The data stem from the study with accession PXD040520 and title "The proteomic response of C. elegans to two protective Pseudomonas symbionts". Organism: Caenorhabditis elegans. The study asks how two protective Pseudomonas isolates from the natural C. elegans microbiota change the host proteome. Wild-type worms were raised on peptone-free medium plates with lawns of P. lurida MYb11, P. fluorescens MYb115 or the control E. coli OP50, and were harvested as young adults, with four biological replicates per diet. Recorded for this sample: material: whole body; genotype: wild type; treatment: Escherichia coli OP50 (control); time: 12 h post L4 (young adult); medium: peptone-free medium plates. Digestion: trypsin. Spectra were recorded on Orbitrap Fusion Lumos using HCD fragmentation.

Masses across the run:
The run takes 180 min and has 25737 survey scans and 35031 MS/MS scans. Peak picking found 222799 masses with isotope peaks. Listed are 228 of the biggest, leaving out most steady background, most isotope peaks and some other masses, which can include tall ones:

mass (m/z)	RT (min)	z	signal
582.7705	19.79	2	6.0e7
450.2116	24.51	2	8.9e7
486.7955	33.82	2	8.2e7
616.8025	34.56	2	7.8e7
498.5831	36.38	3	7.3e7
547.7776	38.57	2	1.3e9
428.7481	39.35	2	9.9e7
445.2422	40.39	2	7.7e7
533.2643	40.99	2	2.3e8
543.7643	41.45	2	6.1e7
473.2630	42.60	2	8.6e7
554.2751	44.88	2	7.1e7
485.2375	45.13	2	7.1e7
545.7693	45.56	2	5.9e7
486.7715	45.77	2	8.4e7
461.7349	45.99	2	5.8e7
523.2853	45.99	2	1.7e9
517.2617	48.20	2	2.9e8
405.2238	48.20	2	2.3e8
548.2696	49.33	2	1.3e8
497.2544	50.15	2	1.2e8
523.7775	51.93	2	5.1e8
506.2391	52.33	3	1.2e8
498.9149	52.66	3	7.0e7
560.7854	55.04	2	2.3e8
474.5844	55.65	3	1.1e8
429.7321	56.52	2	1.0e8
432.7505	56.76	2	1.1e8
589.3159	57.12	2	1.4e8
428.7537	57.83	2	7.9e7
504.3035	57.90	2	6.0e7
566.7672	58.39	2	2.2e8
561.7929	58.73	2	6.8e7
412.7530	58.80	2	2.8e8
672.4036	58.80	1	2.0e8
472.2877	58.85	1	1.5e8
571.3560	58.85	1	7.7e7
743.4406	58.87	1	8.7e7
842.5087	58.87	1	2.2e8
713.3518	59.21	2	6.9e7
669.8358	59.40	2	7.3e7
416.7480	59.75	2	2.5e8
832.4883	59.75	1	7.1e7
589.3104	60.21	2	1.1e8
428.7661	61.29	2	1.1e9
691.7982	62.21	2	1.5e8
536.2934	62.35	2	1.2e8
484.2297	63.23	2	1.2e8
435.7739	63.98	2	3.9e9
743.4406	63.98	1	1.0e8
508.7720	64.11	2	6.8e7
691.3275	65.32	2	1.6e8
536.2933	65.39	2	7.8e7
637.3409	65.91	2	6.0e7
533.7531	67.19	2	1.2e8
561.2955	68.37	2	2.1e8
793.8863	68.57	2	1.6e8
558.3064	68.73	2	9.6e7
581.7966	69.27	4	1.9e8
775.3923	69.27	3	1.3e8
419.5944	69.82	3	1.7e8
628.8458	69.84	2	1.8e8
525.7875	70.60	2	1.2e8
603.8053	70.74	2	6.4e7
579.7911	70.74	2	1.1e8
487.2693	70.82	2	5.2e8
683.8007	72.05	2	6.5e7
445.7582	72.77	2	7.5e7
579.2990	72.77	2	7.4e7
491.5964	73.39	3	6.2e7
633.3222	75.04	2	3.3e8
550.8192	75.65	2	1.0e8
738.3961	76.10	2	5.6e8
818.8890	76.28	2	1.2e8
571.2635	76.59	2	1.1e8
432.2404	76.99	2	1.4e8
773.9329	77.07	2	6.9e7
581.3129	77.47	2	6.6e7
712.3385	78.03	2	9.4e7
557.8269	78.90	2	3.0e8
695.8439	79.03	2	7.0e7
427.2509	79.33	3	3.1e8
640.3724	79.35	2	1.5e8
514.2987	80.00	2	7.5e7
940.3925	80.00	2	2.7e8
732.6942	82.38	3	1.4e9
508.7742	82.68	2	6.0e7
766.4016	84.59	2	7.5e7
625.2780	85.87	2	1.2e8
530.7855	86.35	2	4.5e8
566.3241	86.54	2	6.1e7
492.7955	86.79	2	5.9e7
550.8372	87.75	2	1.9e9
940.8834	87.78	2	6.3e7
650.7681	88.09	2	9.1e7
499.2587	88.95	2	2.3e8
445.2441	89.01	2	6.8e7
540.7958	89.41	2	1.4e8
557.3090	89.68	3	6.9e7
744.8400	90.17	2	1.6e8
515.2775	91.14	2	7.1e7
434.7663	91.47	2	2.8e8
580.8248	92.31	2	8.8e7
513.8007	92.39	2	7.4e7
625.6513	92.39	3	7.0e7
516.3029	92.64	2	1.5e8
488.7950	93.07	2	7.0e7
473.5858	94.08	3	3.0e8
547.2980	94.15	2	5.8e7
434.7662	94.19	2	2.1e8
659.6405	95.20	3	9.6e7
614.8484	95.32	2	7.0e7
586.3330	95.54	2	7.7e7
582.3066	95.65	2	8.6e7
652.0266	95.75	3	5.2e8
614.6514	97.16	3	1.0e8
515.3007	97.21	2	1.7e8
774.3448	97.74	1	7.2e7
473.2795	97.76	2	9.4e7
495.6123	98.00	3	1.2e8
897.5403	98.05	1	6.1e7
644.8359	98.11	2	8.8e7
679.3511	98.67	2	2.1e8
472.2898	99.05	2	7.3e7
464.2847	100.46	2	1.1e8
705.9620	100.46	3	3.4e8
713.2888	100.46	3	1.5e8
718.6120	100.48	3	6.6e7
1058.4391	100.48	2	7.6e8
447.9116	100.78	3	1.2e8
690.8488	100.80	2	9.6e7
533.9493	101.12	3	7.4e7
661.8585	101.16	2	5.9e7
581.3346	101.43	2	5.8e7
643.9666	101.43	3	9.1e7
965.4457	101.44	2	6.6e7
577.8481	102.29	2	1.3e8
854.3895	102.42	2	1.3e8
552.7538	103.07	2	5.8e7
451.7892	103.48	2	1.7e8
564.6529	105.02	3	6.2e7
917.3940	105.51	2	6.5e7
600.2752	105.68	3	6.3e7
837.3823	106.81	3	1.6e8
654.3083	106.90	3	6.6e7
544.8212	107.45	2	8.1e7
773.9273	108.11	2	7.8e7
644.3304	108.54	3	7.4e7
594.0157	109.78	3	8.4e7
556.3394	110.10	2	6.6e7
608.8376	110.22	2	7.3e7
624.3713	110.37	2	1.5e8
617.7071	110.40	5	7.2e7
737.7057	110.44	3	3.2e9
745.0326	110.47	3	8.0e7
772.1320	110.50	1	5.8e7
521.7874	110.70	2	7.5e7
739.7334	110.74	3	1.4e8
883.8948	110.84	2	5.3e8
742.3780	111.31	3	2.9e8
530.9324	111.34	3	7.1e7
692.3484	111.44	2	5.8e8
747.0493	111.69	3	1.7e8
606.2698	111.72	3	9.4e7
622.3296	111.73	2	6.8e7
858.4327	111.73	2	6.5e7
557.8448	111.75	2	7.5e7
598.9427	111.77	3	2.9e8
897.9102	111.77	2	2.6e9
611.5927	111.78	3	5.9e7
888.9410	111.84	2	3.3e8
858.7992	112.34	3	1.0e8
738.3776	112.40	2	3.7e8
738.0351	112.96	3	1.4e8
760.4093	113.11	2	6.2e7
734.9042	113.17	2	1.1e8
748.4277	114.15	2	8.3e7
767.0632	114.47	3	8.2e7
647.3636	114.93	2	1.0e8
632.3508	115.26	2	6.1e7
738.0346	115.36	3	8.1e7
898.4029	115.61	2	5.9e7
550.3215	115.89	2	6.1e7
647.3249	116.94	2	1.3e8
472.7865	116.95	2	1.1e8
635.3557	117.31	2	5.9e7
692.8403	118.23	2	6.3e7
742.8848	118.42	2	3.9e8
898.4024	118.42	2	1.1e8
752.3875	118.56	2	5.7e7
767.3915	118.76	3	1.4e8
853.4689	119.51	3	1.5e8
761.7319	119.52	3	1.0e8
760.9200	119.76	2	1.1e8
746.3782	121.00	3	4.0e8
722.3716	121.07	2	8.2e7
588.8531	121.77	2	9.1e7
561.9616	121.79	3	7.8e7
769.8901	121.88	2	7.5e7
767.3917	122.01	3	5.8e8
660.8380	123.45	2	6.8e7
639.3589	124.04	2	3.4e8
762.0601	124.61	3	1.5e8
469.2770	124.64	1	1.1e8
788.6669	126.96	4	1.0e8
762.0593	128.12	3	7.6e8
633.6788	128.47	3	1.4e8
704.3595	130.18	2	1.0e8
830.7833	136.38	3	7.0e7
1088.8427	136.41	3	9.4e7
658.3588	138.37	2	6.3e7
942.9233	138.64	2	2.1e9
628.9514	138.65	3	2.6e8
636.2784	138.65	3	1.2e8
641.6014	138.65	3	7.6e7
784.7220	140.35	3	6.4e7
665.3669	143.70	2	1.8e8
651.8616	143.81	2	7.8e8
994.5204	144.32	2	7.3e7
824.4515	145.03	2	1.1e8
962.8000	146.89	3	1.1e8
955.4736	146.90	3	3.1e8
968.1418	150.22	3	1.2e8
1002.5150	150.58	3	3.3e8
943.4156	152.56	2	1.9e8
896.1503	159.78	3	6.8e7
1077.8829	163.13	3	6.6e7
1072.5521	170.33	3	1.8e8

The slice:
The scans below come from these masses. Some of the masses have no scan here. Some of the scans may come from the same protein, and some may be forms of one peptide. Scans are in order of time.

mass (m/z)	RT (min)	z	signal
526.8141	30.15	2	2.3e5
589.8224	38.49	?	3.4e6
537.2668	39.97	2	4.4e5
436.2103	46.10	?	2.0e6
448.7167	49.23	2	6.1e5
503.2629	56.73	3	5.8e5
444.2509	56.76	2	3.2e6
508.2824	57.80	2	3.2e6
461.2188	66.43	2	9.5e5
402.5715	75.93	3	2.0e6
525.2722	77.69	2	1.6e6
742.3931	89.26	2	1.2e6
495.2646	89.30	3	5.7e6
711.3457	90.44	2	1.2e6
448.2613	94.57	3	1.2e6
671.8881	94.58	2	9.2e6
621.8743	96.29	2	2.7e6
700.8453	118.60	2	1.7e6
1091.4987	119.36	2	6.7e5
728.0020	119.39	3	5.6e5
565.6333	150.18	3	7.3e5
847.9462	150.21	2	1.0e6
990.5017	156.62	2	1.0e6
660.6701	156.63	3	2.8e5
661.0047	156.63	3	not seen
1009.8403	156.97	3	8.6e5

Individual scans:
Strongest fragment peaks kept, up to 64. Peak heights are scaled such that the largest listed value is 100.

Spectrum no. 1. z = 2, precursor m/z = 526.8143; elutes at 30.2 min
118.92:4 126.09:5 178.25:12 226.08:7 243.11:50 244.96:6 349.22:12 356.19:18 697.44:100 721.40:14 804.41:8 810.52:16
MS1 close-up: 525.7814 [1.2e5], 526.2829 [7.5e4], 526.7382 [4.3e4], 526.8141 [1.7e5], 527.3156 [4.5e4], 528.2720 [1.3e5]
Annotated peaks:
697.44 → y6
349.22 → y6++
810.52 → y7
243.11 → b2
356.19 → b3
226.08 → b2-NH3
Candidates:
- NQLPVTKPR, probable
Protein: Carboxypeptidase (ctsa-2, Q94269)

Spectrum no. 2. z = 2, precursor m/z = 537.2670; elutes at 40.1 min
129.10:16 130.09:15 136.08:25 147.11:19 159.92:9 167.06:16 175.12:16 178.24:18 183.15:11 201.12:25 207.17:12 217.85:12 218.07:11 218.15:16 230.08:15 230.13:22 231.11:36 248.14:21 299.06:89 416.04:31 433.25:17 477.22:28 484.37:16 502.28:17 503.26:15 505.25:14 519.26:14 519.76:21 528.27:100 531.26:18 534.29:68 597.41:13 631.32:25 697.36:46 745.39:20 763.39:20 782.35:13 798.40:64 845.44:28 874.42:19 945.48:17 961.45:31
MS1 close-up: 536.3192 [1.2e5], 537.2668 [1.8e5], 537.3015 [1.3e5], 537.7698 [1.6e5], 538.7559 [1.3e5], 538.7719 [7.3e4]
Annotated peaks:
147.11 → y1
218.15 → y2
433.25 → y4
534.29 → y5
697.36 → y6
798.40 → y7
945.48 → y8
129.10 → y1-H2O
130.09 → y1-NH3
201.12 → y2-NH3
248.14 → a2
528.27 → precursor-H2O++
136.08 → imm Y
Candidates:
- QFTYTNTAK, secure
Protein: Carboxypeptidase (ctsa-2, Q94269)

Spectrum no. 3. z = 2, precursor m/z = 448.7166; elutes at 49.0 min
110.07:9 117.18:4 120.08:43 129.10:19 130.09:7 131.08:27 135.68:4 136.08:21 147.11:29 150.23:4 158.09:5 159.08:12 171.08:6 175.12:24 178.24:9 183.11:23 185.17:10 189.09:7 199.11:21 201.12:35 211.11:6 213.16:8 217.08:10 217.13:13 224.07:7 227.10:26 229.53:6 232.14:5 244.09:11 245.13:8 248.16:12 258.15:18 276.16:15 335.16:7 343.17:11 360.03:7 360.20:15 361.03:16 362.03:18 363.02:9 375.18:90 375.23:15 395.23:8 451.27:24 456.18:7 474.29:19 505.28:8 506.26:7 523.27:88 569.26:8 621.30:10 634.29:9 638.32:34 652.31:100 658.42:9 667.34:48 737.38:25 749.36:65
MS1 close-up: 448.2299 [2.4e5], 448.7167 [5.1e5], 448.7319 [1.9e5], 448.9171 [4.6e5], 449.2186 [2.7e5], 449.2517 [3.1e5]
Annotated peaks:
175.12 → y1
232.14 → y2
360.20 → y3
523.27 → y4
652.31 → y5
749.36 → y6
375.18 → y6++
245.13 → b2
158.09 → y1-NH3
343.17 → y3-NH3
634.29 → y5-H2O
217.13 → a2
199.11 → int PE-CO
227.10 → int PE
120.08 → imm F
136.08 → imm Y
Candidates:
- FPEYQGR, secure
Protein: Carboxypeptidase (ctsa-2, Q94269)
Looks chimeric with: SAVDQFTK (2+, m/z 448.23): y1 147.11, b2 159.08, y2 248.16, b3 258.15, y3 395.23, y5 638.32, y6 737.38

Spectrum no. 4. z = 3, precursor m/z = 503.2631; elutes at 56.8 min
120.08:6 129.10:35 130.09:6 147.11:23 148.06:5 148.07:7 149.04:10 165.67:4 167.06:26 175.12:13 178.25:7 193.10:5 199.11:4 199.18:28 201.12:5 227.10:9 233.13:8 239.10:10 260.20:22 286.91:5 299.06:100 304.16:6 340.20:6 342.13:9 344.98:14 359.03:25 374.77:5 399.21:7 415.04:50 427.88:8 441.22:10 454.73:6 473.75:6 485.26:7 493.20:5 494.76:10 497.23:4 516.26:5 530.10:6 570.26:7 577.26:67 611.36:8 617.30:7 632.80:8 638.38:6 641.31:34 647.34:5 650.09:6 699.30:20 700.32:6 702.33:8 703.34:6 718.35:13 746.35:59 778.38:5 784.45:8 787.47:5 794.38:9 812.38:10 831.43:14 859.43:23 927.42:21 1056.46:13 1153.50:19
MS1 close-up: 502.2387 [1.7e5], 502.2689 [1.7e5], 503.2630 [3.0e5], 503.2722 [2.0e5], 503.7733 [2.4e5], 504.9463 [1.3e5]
Annotated peaks:
175.12 → y1
304.16 → y2
441.22 → y3
570.26 → y4
699.30 → y5
812.38 → y6
927.42 → y7
1056.46 → y8
1153.50 → y9
577.26 → y9++
641.31 → y10++
427.88 → y10+++
794.38 → y6-H2O
632.80 → y10-NH3++
199.18 → a2
342.13 → int PED
Candidates:
- LIKPEDLEEHER, secure
Protein: Bestrophin homolog 14 (best-14, Q19978)

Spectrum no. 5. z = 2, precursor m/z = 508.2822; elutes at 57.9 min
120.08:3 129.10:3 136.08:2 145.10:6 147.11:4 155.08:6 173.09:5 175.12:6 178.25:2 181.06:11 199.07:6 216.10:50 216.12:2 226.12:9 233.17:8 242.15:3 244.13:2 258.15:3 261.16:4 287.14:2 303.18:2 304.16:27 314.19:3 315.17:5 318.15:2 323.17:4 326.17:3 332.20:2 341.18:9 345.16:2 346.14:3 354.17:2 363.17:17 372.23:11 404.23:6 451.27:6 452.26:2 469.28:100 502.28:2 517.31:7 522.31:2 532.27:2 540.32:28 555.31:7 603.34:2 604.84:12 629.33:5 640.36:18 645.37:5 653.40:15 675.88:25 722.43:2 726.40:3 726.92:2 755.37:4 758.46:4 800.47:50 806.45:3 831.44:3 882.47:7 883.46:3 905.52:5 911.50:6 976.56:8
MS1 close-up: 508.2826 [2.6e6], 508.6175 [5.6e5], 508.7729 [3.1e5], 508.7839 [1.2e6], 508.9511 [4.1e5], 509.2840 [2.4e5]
Annotated peaks:
147.11 → y1
372.23 → y3
469.28 → y4
540.32 → y5
653.40 → y6
800.47 → y7
216.10 → b2
363.17 → b3
129.10 → y1-H2O
258.15 → y2-NH3
451.27 → y4-H2O
911.50 → y8-NH3
199.07 → b2-NH3
345.16 → b3-H2O
346.14 → b3-NH3
226.12 → int PQ
233.17 → int FL-CO
261.16 → int FL
323.17 → int PPQ
332.20 → int FLA
120.08 → imm F
Candidates:
- SQFLAPPQK, secure
Protein: Carboxypeptidase (ctsa-2, Q94269)

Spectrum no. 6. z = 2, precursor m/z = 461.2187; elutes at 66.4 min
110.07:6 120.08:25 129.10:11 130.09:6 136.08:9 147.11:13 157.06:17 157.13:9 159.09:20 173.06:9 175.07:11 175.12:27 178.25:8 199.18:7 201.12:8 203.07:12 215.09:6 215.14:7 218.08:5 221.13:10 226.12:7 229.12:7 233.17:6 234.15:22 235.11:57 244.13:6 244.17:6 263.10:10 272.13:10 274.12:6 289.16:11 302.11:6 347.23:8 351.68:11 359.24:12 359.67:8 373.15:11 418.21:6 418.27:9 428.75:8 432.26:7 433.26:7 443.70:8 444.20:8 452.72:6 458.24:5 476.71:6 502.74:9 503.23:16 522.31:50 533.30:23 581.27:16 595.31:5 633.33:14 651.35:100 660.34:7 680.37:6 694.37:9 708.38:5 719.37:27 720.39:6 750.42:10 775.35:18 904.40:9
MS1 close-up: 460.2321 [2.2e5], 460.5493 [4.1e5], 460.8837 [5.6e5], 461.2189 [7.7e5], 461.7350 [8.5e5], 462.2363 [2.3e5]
Annotated peaks:
147.11 → y1
234.15 → y2
347.23 → y3
418.27 → y4
533.30 → y5
719.37 → y6
203.07 → b2
129.10 → y1-H2O
130.09 → y1-NH3
201.12 → y4-NH3++
351.68 → y6-NH3++
175.07 → a2
373.15 → int WDA
159.09 → imm W
Candidates:
- SDWDAISK, secure
Protein: Carboxypeptidase (ctsa-2, Q94269)
Looks chimeric with: DGVEYAIR (2+, m/z 461.74): b2 173.06, y1 175.12, y3 359.24, y4 522.31, y5 651.35, y6 750.42

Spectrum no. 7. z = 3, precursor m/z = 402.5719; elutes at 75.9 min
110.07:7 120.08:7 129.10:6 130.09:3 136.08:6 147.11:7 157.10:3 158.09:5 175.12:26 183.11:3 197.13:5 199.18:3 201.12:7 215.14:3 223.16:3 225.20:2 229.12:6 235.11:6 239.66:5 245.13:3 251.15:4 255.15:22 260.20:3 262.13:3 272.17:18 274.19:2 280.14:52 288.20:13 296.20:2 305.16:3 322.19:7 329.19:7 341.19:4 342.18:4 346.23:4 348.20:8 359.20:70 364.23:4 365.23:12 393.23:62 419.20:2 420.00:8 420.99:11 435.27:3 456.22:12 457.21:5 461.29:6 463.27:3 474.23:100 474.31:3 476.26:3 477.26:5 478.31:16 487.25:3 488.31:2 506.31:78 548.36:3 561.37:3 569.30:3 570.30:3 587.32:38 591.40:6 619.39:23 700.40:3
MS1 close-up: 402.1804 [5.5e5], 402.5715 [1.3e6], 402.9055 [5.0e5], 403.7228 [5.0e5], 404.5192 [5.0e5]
Annotated peaks:
175.12 → y1
272.17 → y2
359.20 → y3
474.23 → y4
587.32 → y5
700.40 → y6
280.14 → b3
393.23 → b4
506.31 → b5
619.39 → b6
158.09 → y1-NH3
255.15 → y2-NH3
341.19 → y3-H2O
342.18 → y3-NH3
456.22 → y4-H2O
569.30 → y5-H2O
262.13 → b3-H2O
365.23 → a4
478.31 → a5
591.40 → a6
201.12 → int ID-CO
223.16 → int HI-CO
229.12 → int ID
251.15 → int HI
322.19 → int AHI
364.23 → int HIL
435.27 → int AHIL
110.07 → imm H
Candidates:
- AAHILIIDSPR, secure
Protein: Carboxypeptidase (ctsa-2, Q94269)

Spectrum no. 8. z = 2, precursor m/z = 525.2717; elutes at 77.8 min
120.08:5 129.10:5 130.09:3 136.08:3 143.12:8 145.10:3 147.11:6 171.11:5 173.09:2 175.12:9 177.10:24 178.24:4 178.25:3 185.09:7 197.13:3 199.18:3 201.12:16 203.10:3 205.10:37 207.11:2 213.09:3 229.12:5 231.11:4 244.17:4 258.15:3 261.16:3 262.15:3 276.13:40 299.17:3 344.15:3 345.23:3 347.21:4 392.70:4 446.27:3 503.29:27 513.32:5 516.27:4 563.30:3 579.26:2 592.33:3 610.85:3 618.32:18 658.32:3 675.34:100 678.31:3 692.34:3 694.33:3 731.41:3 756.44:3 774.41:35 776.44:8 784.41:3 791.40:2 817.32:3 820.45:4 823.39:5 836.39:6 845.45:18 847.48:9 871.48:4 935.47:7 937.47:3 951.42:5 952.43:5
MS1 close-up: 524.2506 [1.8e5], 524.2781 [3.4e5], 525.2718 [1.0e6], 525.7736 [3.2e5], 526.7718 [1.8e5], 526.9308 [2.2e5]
Annotated peaks:
175.12 → y1
262.15 → y2
446.27 → y4
503.29 → y5
618.32 → y6
675.34 → y7
774.41 → y8
845.45 → y9
205.10 → b2
276.13 → b3
177.10 → a2
516.27 → precursor-H2O++
143.12 → int AV-CO
171.11 → int AV
201.12 → int LS
120.08 → imm F
Candidates:
- GFAVGN[Deamidated]GALSR, secure
Protein: Carboxypeptidase (ctsa-2, Q94269)

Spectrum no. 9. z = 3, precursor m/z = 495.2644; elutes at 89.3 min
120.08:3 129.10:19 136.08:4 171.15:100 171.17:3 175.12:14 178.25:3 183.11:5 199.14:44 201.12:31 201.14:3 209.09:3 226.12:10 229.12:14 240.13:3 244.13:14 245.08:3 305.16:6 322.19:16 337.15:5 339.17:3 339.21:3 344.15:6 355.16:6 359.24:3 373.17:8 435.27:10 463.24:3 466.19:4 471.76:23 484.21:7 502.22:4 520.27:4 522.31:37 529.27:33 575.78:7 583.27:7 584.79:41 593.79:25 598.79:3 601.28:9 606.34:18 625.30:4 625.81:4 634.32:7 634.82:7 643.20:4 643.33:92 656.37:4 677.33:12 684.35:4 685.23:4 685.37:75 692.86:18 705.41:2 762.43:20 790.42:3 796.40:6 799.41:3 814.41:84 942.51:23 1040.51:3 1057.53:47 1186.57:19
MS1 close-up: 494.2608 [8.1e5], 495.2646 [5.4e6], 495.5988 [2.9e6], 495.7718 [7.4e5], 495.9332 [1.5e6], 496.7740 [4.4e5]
Annotated peaks:
175.12 → y1
322.19 → y2
435.27 → y3
522.31 → y4
685.37 → y5
814.41 → y6
942.51 → y7
471.76 → y7++
1057.53 → y8
529.27 → y8++
1186.57 → y9
593.79 → y9++
643.33 → y10++
692.86 → y11++
199.14 → b2
799.41 → b7
305.16 → y2-NH3
796.40 → y6-H2O
463.24 → y7-NH3++
1040.51 → y8-NH3
520.27 → y8-H2O++
584.79 → y9-H2O++
634.32 → y10-H2O++
684.35 → y11-NH3++
171.15 → a2
183.11 → int SI-H2O
201.12 → int SI
229.12 → int VE
244.13 → int DK
245.08 → int ED
344.15 → int VED
355.16 → int EDK-H2O
373.17 → int EDK
502.22 → int EDKE
120.08 → imm F
136.08 → imm Y
634.82 → y10-H2O++ M+1
Candidates:
- VVVEDKEYSIFR, secure
Protein: 10 kDa heat shock protein, mitochondrial (CELE_Y22D7AL.10, Q965Q1)

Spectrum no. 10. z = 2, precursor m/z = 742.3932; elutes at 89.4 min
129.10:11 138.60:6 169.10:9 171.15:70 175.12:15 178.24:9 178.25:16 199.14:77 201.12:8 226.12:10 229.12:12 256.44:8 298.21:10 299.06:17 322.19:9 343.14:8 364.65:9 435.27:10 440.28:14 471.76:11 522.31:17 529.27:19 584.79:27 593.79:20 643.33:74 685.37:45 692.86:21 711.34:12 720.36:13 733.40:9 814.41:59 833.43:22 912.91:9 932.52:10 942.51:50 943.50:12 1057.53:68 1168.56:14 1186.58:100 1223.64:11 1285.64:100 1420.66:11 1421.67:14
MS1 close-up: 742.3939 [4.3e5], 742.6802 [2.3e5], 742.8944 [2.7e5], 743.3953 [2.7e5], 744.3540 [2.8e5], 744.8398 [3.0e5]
The same neutral mass as scan 9, at another charge and at about the same time. Recurring here: that scan's y7, y7++, y8, y8++, y9, y9++, y10++ and y11++.
Annotated peaks:
175.12 → y1
322.19 → y2
435.27 → y3
522.31 → y4
685.37 → y5
814.41 → y6
942.51 → y7
471.76 → y7++
1057.53 → y8
529.27 → y8++
1186.58 → y9
593.79 → y9++
1285.64 → y10
643.33 → y10++
692.86 → y11++
199.14 → b2
298.21 → b3
1168.56 → y9-H2O
584.79 → y9-H2O++
171.15 → a2
733.40 → precursor-H2O++
201.12 → int SI
229.12 → int VE
Candidates:
- VVVEDKEYSIFR, secure
Protein: 10 kDa heat shock protein, mitochondrial (CELE_Y22D7AL.10, Q965Q1)

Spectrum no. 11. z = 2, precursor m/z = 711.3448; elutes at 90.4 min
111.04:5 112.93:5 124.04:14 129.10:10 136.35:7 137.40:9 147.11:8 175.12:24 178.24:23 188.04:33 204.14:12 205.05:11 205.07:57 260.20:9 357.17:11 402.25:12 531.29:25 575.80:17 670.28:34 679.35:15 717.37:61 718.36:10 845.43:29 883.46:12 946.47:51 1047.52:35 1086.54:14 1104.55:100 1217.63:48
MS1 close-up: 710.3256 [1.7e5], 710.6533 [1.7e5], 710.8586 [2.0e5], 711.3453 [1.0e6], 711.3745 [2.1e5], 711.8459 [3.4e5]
Annotated peaks:
175.12 → y1
402.25 → y3
531.29 → y4
717.37 → y5
845.43 → y6
946.47 → y7
1047.52 → y8
1104.55 → y9
1217.63 → y10
205.07 → b2
1086.54 → y9-H2O
679.35 → precursor-CH4SO++
Candidates:
- GM[Oxidation]LGTTQWENLR, secure
Protein: Carboxypeptidase (ctsa-2, Q94269)

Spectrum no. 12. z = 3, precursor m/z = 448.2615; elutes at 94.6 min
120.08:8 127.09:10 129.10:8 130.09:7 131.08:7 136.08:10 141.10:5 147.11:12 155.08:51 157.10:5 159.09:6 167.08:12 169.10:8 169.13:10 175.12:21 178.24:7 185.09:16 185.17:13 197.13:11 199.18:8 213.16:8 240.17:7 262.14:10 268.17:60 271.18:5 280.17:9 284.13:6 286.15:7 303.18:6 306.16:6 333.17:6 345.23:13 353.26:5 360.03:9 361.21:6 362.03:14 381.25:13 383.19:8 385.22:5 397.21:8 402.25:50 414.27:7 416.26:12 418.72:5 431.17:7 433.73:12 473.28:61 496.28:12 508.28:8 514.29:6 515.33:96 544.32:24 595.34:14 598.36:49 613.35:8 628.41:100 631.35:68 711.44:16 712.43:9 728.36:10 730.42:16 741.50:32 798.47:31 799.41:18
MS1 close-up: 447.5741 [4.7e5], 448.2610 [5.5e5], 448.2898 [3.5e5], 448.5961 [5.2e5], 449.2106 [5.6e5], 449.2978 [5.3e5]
Annotated peaks:
175.12 → y1
345.23 → y3
416.26 → y4
473.28 → y5
544.32 → y6
631.35 → y7
730.42 → y8
213.16 → b2
514.29 → b5
271.18 → y2-NH3
496.28 → b5-H2O
595.34 → b6-H2O
185.17 → a2
Candidates:
- VLEATVVSAGAGLR, secure
Protein: 10 kDa heat shock protein, mitochondrial (CELE_Y22D7AL.10, Q965Q1)

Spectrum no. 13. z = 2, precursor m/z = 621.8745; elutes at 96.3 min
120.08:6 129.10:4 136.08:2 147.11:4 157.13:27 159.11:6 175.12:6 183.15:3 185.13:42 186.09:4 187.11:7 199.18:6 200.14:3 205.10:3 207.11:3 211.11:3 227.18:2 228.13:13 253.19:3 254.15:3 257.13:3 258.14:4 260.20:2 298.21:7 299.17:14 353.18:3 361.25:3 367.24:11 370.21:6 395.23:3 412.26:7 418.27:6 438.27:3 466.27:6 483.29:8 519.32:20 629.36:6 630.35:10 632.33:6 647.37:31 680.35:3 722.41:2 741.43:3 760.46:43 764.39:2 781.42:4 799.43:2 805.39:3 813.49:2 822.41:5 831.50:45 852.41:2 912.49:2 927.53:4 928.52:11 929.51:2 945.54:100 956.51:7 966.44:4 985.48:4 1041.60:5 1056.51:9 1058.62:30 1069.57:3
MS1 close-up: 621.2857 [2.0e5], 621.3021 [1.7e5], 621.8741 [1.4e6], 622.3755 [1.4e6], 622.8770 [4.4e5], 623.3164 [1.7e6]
Annotated peaks:
147.11 → y1
260.20 → y2
361.25 → y3
418.27 → y4
519.32 → y5
647.37 → y6
760.46 → y7
831.50 → y8
945.54 → y9
1058.62 → y10
185.13 → b2
298.21 → b3
412.26 → b4
483.29 → b5
129.10 → y1-H2O
629.36 → y6-H2O
630.35 → y6-NH3
813.49 → y8-H2O
927.53 → y9-H2O
928.52 → y9-NH3
1041.60 → y10-NH3
395.23 → b4-NH3
466.27 → b5-NH3
157.13 → a2
186.09 → int NA
199.18 → int LI-CO
200.14 → int IN-CO
227.18 → int LI
228.13 → int IN
299.17 → int INA
Candidates:
- ALINAIQTGTIK, secure
Protein: Carboxypeptidase (ctsa-2, Q94269)

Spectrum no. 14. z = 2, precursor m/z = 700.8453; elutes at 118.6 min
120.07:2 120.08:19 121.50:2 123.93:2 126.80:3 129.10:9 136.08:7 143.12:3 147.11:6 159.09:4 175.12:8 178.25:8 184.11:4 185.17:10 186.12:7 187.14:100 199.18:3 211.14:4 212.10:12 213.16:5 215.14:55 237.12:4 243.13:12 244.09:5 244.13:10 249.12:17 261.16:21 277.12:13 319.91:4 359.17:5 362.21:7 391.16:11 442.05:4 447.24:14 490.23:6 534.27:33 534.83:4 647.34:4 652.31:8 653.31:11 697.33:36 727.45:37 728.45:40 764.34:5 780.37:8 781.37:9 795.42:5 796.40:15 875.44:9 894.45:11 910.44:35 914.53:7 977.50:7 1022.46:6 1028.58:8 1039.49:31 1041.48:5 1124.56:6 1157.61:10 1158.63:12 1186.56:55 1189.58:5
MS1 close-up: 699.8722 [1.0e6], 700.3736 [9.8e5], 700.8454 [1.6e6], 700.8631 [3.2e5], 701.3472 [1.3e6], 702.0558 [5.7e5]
Annotated peaks:
147.11 → y1
261.16 → y2
447.24 → y3
534.27 → y4
697.33 → y5
796.40 → y6
910.44 → y7
1039.49 → y8
1186.56 → y9
215.14 → b2
362.21 → b3
129.10 → y1-H2O
244.13 → y2-NH3
1022.46 → y8-NH3
187.14 → a2
244.09 → int EN
249.12 → int FE-CO
277.12 → int FE
391.16 → int FEN
490.23 → int FENV
120.08 → imm F
136.08 → imm Y
159.09 → imm W
Candidates:
- TLFENVYSWNK, secure
Protein: Carboxypeptidase (ctsa-2, Q94269)

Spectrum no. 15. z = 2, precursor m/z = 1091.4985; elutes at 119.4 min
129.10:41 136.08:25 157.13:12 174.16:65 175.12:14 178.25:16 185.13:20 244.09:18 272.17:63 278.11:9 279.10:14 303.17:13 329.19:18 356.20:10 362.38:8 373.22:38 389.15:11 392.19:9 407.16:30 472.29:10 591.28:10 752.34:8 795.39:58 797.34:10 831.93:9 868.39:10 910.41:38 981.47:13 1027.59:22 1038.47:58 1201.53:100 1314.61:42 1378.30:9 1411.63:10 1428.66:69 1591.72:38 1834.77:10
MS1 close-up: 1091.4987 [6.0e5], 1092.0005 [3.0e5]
Annotated peaks:
175.12 → y1
272.17 → y2
373.22 → y3
472.29 → y4
795.39 → y6
910.41 → y7
1038.47 → y8
1201.53 → y9
1314.61 → y10
1428.66 → y11
1591.72 → y12
185.13 → b2
591.28 → b5
868.39 → b7
981.47 → b8
356.20 → y3-NH3
1411.63 → y11-NH3
157.13 → a2
244.09 → int DQ
278.11 → int YN
279.10 → int YD
407.16 → int YDQ
136.08 → imm Y
Candidates:
- ALYDQYNLYQDC[Carbamidomethyl]YVTPR, secure
Protein: Carboxypeptidase (ctsa-2, Q94269)

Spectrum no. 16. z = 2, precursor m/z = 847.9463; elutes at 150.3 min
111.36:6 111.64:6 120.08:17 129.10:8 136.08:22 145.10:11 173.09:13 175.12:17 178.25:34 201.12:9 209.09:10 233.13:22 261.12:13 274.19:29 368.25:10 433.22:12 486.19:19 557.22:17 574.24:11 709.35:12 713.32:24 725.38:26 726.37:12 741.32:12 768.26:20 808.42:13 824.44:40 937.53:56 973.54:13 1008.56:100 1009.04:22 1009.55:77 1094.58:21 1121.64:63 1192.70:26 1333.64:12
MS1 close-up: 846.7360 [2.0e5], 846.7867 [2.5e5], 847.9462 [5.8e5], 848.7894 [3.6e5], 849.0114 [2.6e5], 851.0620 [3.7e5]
Annotated peaks:
175.12 → y1
725.38 → y5
824.44 → y6
937.53 → y7
1008.56 → y8
1121.64 → y9
1192.70 → y10
173.09 → b2
574.24 → b6
433.22 → y3-NH3
486.19 → b5-NH3
557.22 → b6-NH3
145.10 → a2
120.08 → imm F
Candidates:
- TATDNALALVQFFQR, secure
Protein: Carboxypeptidase (ctsa-2, Q94269)

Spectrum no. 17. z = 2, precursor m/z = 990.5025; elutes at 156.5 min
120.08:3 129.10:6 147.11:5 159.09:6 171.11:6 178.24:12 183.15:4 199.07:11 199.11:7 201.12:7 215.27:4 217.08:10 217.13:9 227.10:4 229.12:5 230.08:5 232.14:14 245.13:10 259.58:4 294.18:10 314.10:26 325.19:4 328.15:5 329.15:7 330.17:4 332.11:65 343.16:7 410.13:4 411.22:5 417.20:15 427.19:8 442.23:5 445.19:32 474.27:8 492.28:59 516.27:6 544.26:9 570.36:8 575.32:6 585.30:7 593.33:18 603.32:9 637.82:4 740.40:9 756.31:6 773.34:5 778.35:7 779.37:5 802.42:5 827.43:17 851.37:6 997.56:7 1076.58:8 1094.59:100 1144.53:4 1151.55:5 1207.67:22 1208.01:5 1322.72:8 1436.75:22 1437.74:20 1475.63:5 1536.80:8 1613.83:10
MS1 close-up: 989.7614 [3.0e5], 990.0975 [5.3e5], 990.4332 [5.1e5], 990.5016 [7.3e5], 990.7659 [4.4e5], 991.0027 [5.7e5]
Annotated peaks:
147.11 → y1
294.18 → y2
492.28 → y4
593.33 → y5
740.40 → y6
827.43 → y7
1094.59 → y10
1207.67 → y11
1322.72 → y12
1436.75 → y13
217.08 → b2
332.11 → b3
445.19 → b4
544.26 → b5
773.34 → b7
129.10 → y1-H2O
474.27 → y4-H2O
575.32 → y5-H2O
1076.58 → y10-H2O
199.07 → b2-H2O
314.10 → b3-H2O
427.19 → b4-H2O
756.31 → b7-NH3
417.20 → a4
516.27 → a5
171.11 → int GL
199.11 → int TP
201.12 → int LS
229.12 → int DL
230.08 → int ND
329.15 → int VND
330.17 → int TDL
343.16 → int NDL
442.23 → int DLVN
603.32 → int PGLSFT
120.08 → imm F
Candidates:
- DTDLVNDLPGLSFTPTFK, secure
Protein: Carboxypeptidase (ctsa-2, Q94269)

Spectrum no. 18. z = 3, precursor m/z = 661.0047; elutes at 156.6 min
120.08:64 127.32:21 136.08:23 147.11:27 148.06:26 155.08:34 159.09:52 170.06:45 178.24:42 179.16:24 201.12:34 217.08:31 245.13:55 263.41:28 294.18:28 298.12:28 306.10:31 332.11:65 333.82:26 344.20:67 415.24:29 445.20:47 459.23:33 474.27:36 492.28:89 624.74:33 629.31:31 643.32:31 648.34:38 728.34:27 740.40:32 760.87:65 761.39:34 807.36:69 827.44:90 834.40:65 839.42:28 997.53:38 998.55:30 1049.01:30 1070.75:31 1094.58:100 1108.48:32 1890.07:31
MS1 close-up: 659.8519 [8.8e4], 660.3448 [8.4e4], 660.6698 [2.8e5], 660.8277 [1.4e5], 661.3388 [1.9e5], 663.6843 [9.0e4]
Annotated peaks:
147.11 → y1
294.18 → y2
492.28 → y4
740.40 → y6
827.44 → y7
997.53 → y9
1094.58 → y10
217.08 → b2
332.11 → b3
445.20 → b4
474.27 → y4-H2O
120.08 → imm F
Candidates:
- DTDLVNDLPGLSFTPTFK with an M+1 precursor, secure
Protein: Carboxypeptidase (ctsa-2, Q94269)

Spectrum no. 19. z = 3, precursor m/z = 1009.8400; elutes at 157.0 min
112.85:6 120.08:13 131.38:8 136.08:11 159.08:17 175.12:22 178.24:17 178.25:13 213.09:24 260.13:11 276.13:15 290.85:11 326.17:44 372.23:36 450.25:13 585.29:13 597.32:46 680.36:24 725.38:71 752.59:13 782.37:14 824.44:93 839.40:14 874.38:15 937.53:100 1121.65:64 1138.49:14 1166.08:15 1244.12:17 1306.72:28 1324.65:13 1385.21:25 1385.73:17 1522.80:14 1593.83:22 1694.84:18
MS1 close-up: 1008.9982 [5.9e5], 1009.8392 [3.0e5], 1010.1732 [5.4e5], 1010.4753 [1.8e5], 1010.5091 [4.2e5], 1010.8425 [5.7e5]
Compared with scan 16, the neutral mass is about 1332.62 Da heavier. The peaks in common include scan 16's y1, y5, y6, y7 and y9.
Annotated peaks:
175.12 → y1
450.25 → y3
597.32 → y4
725.38 → y5
824.44 → y6
937.53 → y7
1121.65 → y9
1306.72 → y11
1522.80 → y13
1593.83 → y14
159.08 → b2
260.13 → b3
585.29 → b6
680.36 → b7-H2O
213.09 → int PD
276.13 → int QF
326.17 → int PDL
120.08 → imm F
136.08 → imm Y
Candidates:
- SATPDLLYNDDKTATDNALALVQFFQR, secure
Protein: Carboxypeptidase (ctsa-2, Q94269)

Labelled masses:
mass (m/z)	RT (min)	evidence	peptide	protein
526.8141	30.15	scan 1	NQLPVTKPR	ctsa-2
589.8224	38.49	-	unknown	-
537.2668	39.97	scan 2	QFTYTNTAK	ctsa-2
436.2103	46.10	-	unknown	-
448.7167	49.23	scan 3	FPEYQGR	ctsa-2
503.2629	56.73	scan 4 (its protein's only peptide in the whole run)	LIKPEDLEEHER	best-14 (rests on one peptide)
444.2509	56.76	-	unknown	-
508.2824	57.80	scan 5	SQFLAPPQK	ctsa-2
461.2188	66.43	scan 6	SDWDAISK	ctsa-2
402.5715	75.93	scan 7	AAHILIIDSPR	ctsa-2
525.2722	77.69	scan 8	GFAVGN[Deamidated]GALSR	ctsa-2
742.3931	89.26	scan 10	VVVEDKEYSIFR	10 kDa heat shock protein, mitochondrial (Q965Q1)
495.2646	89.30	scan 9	VVVEDKEYSIFR	10 kDa heat shock protein, mitochondrial (Q965Q1)
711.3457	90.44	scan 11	GM[Oxidation]LGTTQWENLR	ctsa-2
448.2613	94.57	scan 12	VLEATVVSAGAGLR	10 kDa heat shock protein, mitochondrial (Q965Q1)
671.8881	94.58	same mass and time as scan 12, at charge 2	VLEATVVSAGAGLR	10 kDa heat shock protein, mitochondrial (Q965Q1)
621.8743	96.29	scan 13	ALINAIQTGTIK	ctsa-2
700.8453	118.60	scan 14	TLFENVYSWNK	ctsa-2
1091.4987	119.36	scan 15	ALYDQYNLYQDC[Carbamidomethyl]YVTPR	ctsa-2
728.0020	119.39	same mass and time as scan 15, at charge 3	ALYDQYNLYQDC[Carbamidomethyl]YVTPR	ctsa-2
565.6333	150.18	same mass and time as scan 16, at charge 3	TATDNALALVQFFQR	ctsa-2
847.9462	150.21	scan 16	TATDNALALVQFFQR	ctsa-2
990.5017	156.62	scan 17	DTDLVNDLPGLSFTPTFK	ctsa-2
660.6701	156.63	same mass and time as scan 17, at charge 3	DTDLVNDLPGLSFTPTFK	ctsa-2
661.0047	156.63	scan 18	DTDLVNDLPGLSFTPTFK with an M+1 precursor	ctsa-2
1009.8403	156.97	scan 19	SATPDLLYNDDKTATDNALALVQFFQR	ctsa-2

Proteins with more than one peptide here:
- Scans 1, 2, 3, 5, 6, 7, 8, 11, 13, 14, 15, 16, 17, 18 and 19: 14 peptides of Carboxypeptidase (ctsa-2, Q94269). These scans cover residues 25-42, 134-167, 204-214, 229-240, 559-567, 651-661, 985-993, 1293-1304, 1340-1347, 1589-1597, 1753-1763 and 1933-1949 of its 2314 residues.
- Scans 9, 10 and 12: 2 peptides of 10 kDa heat shock protein, mitochondrial (CELE_Y22D7AL.10, Q965Q1). These scans cover residues 48-61 and 88-99 of its 108 residues.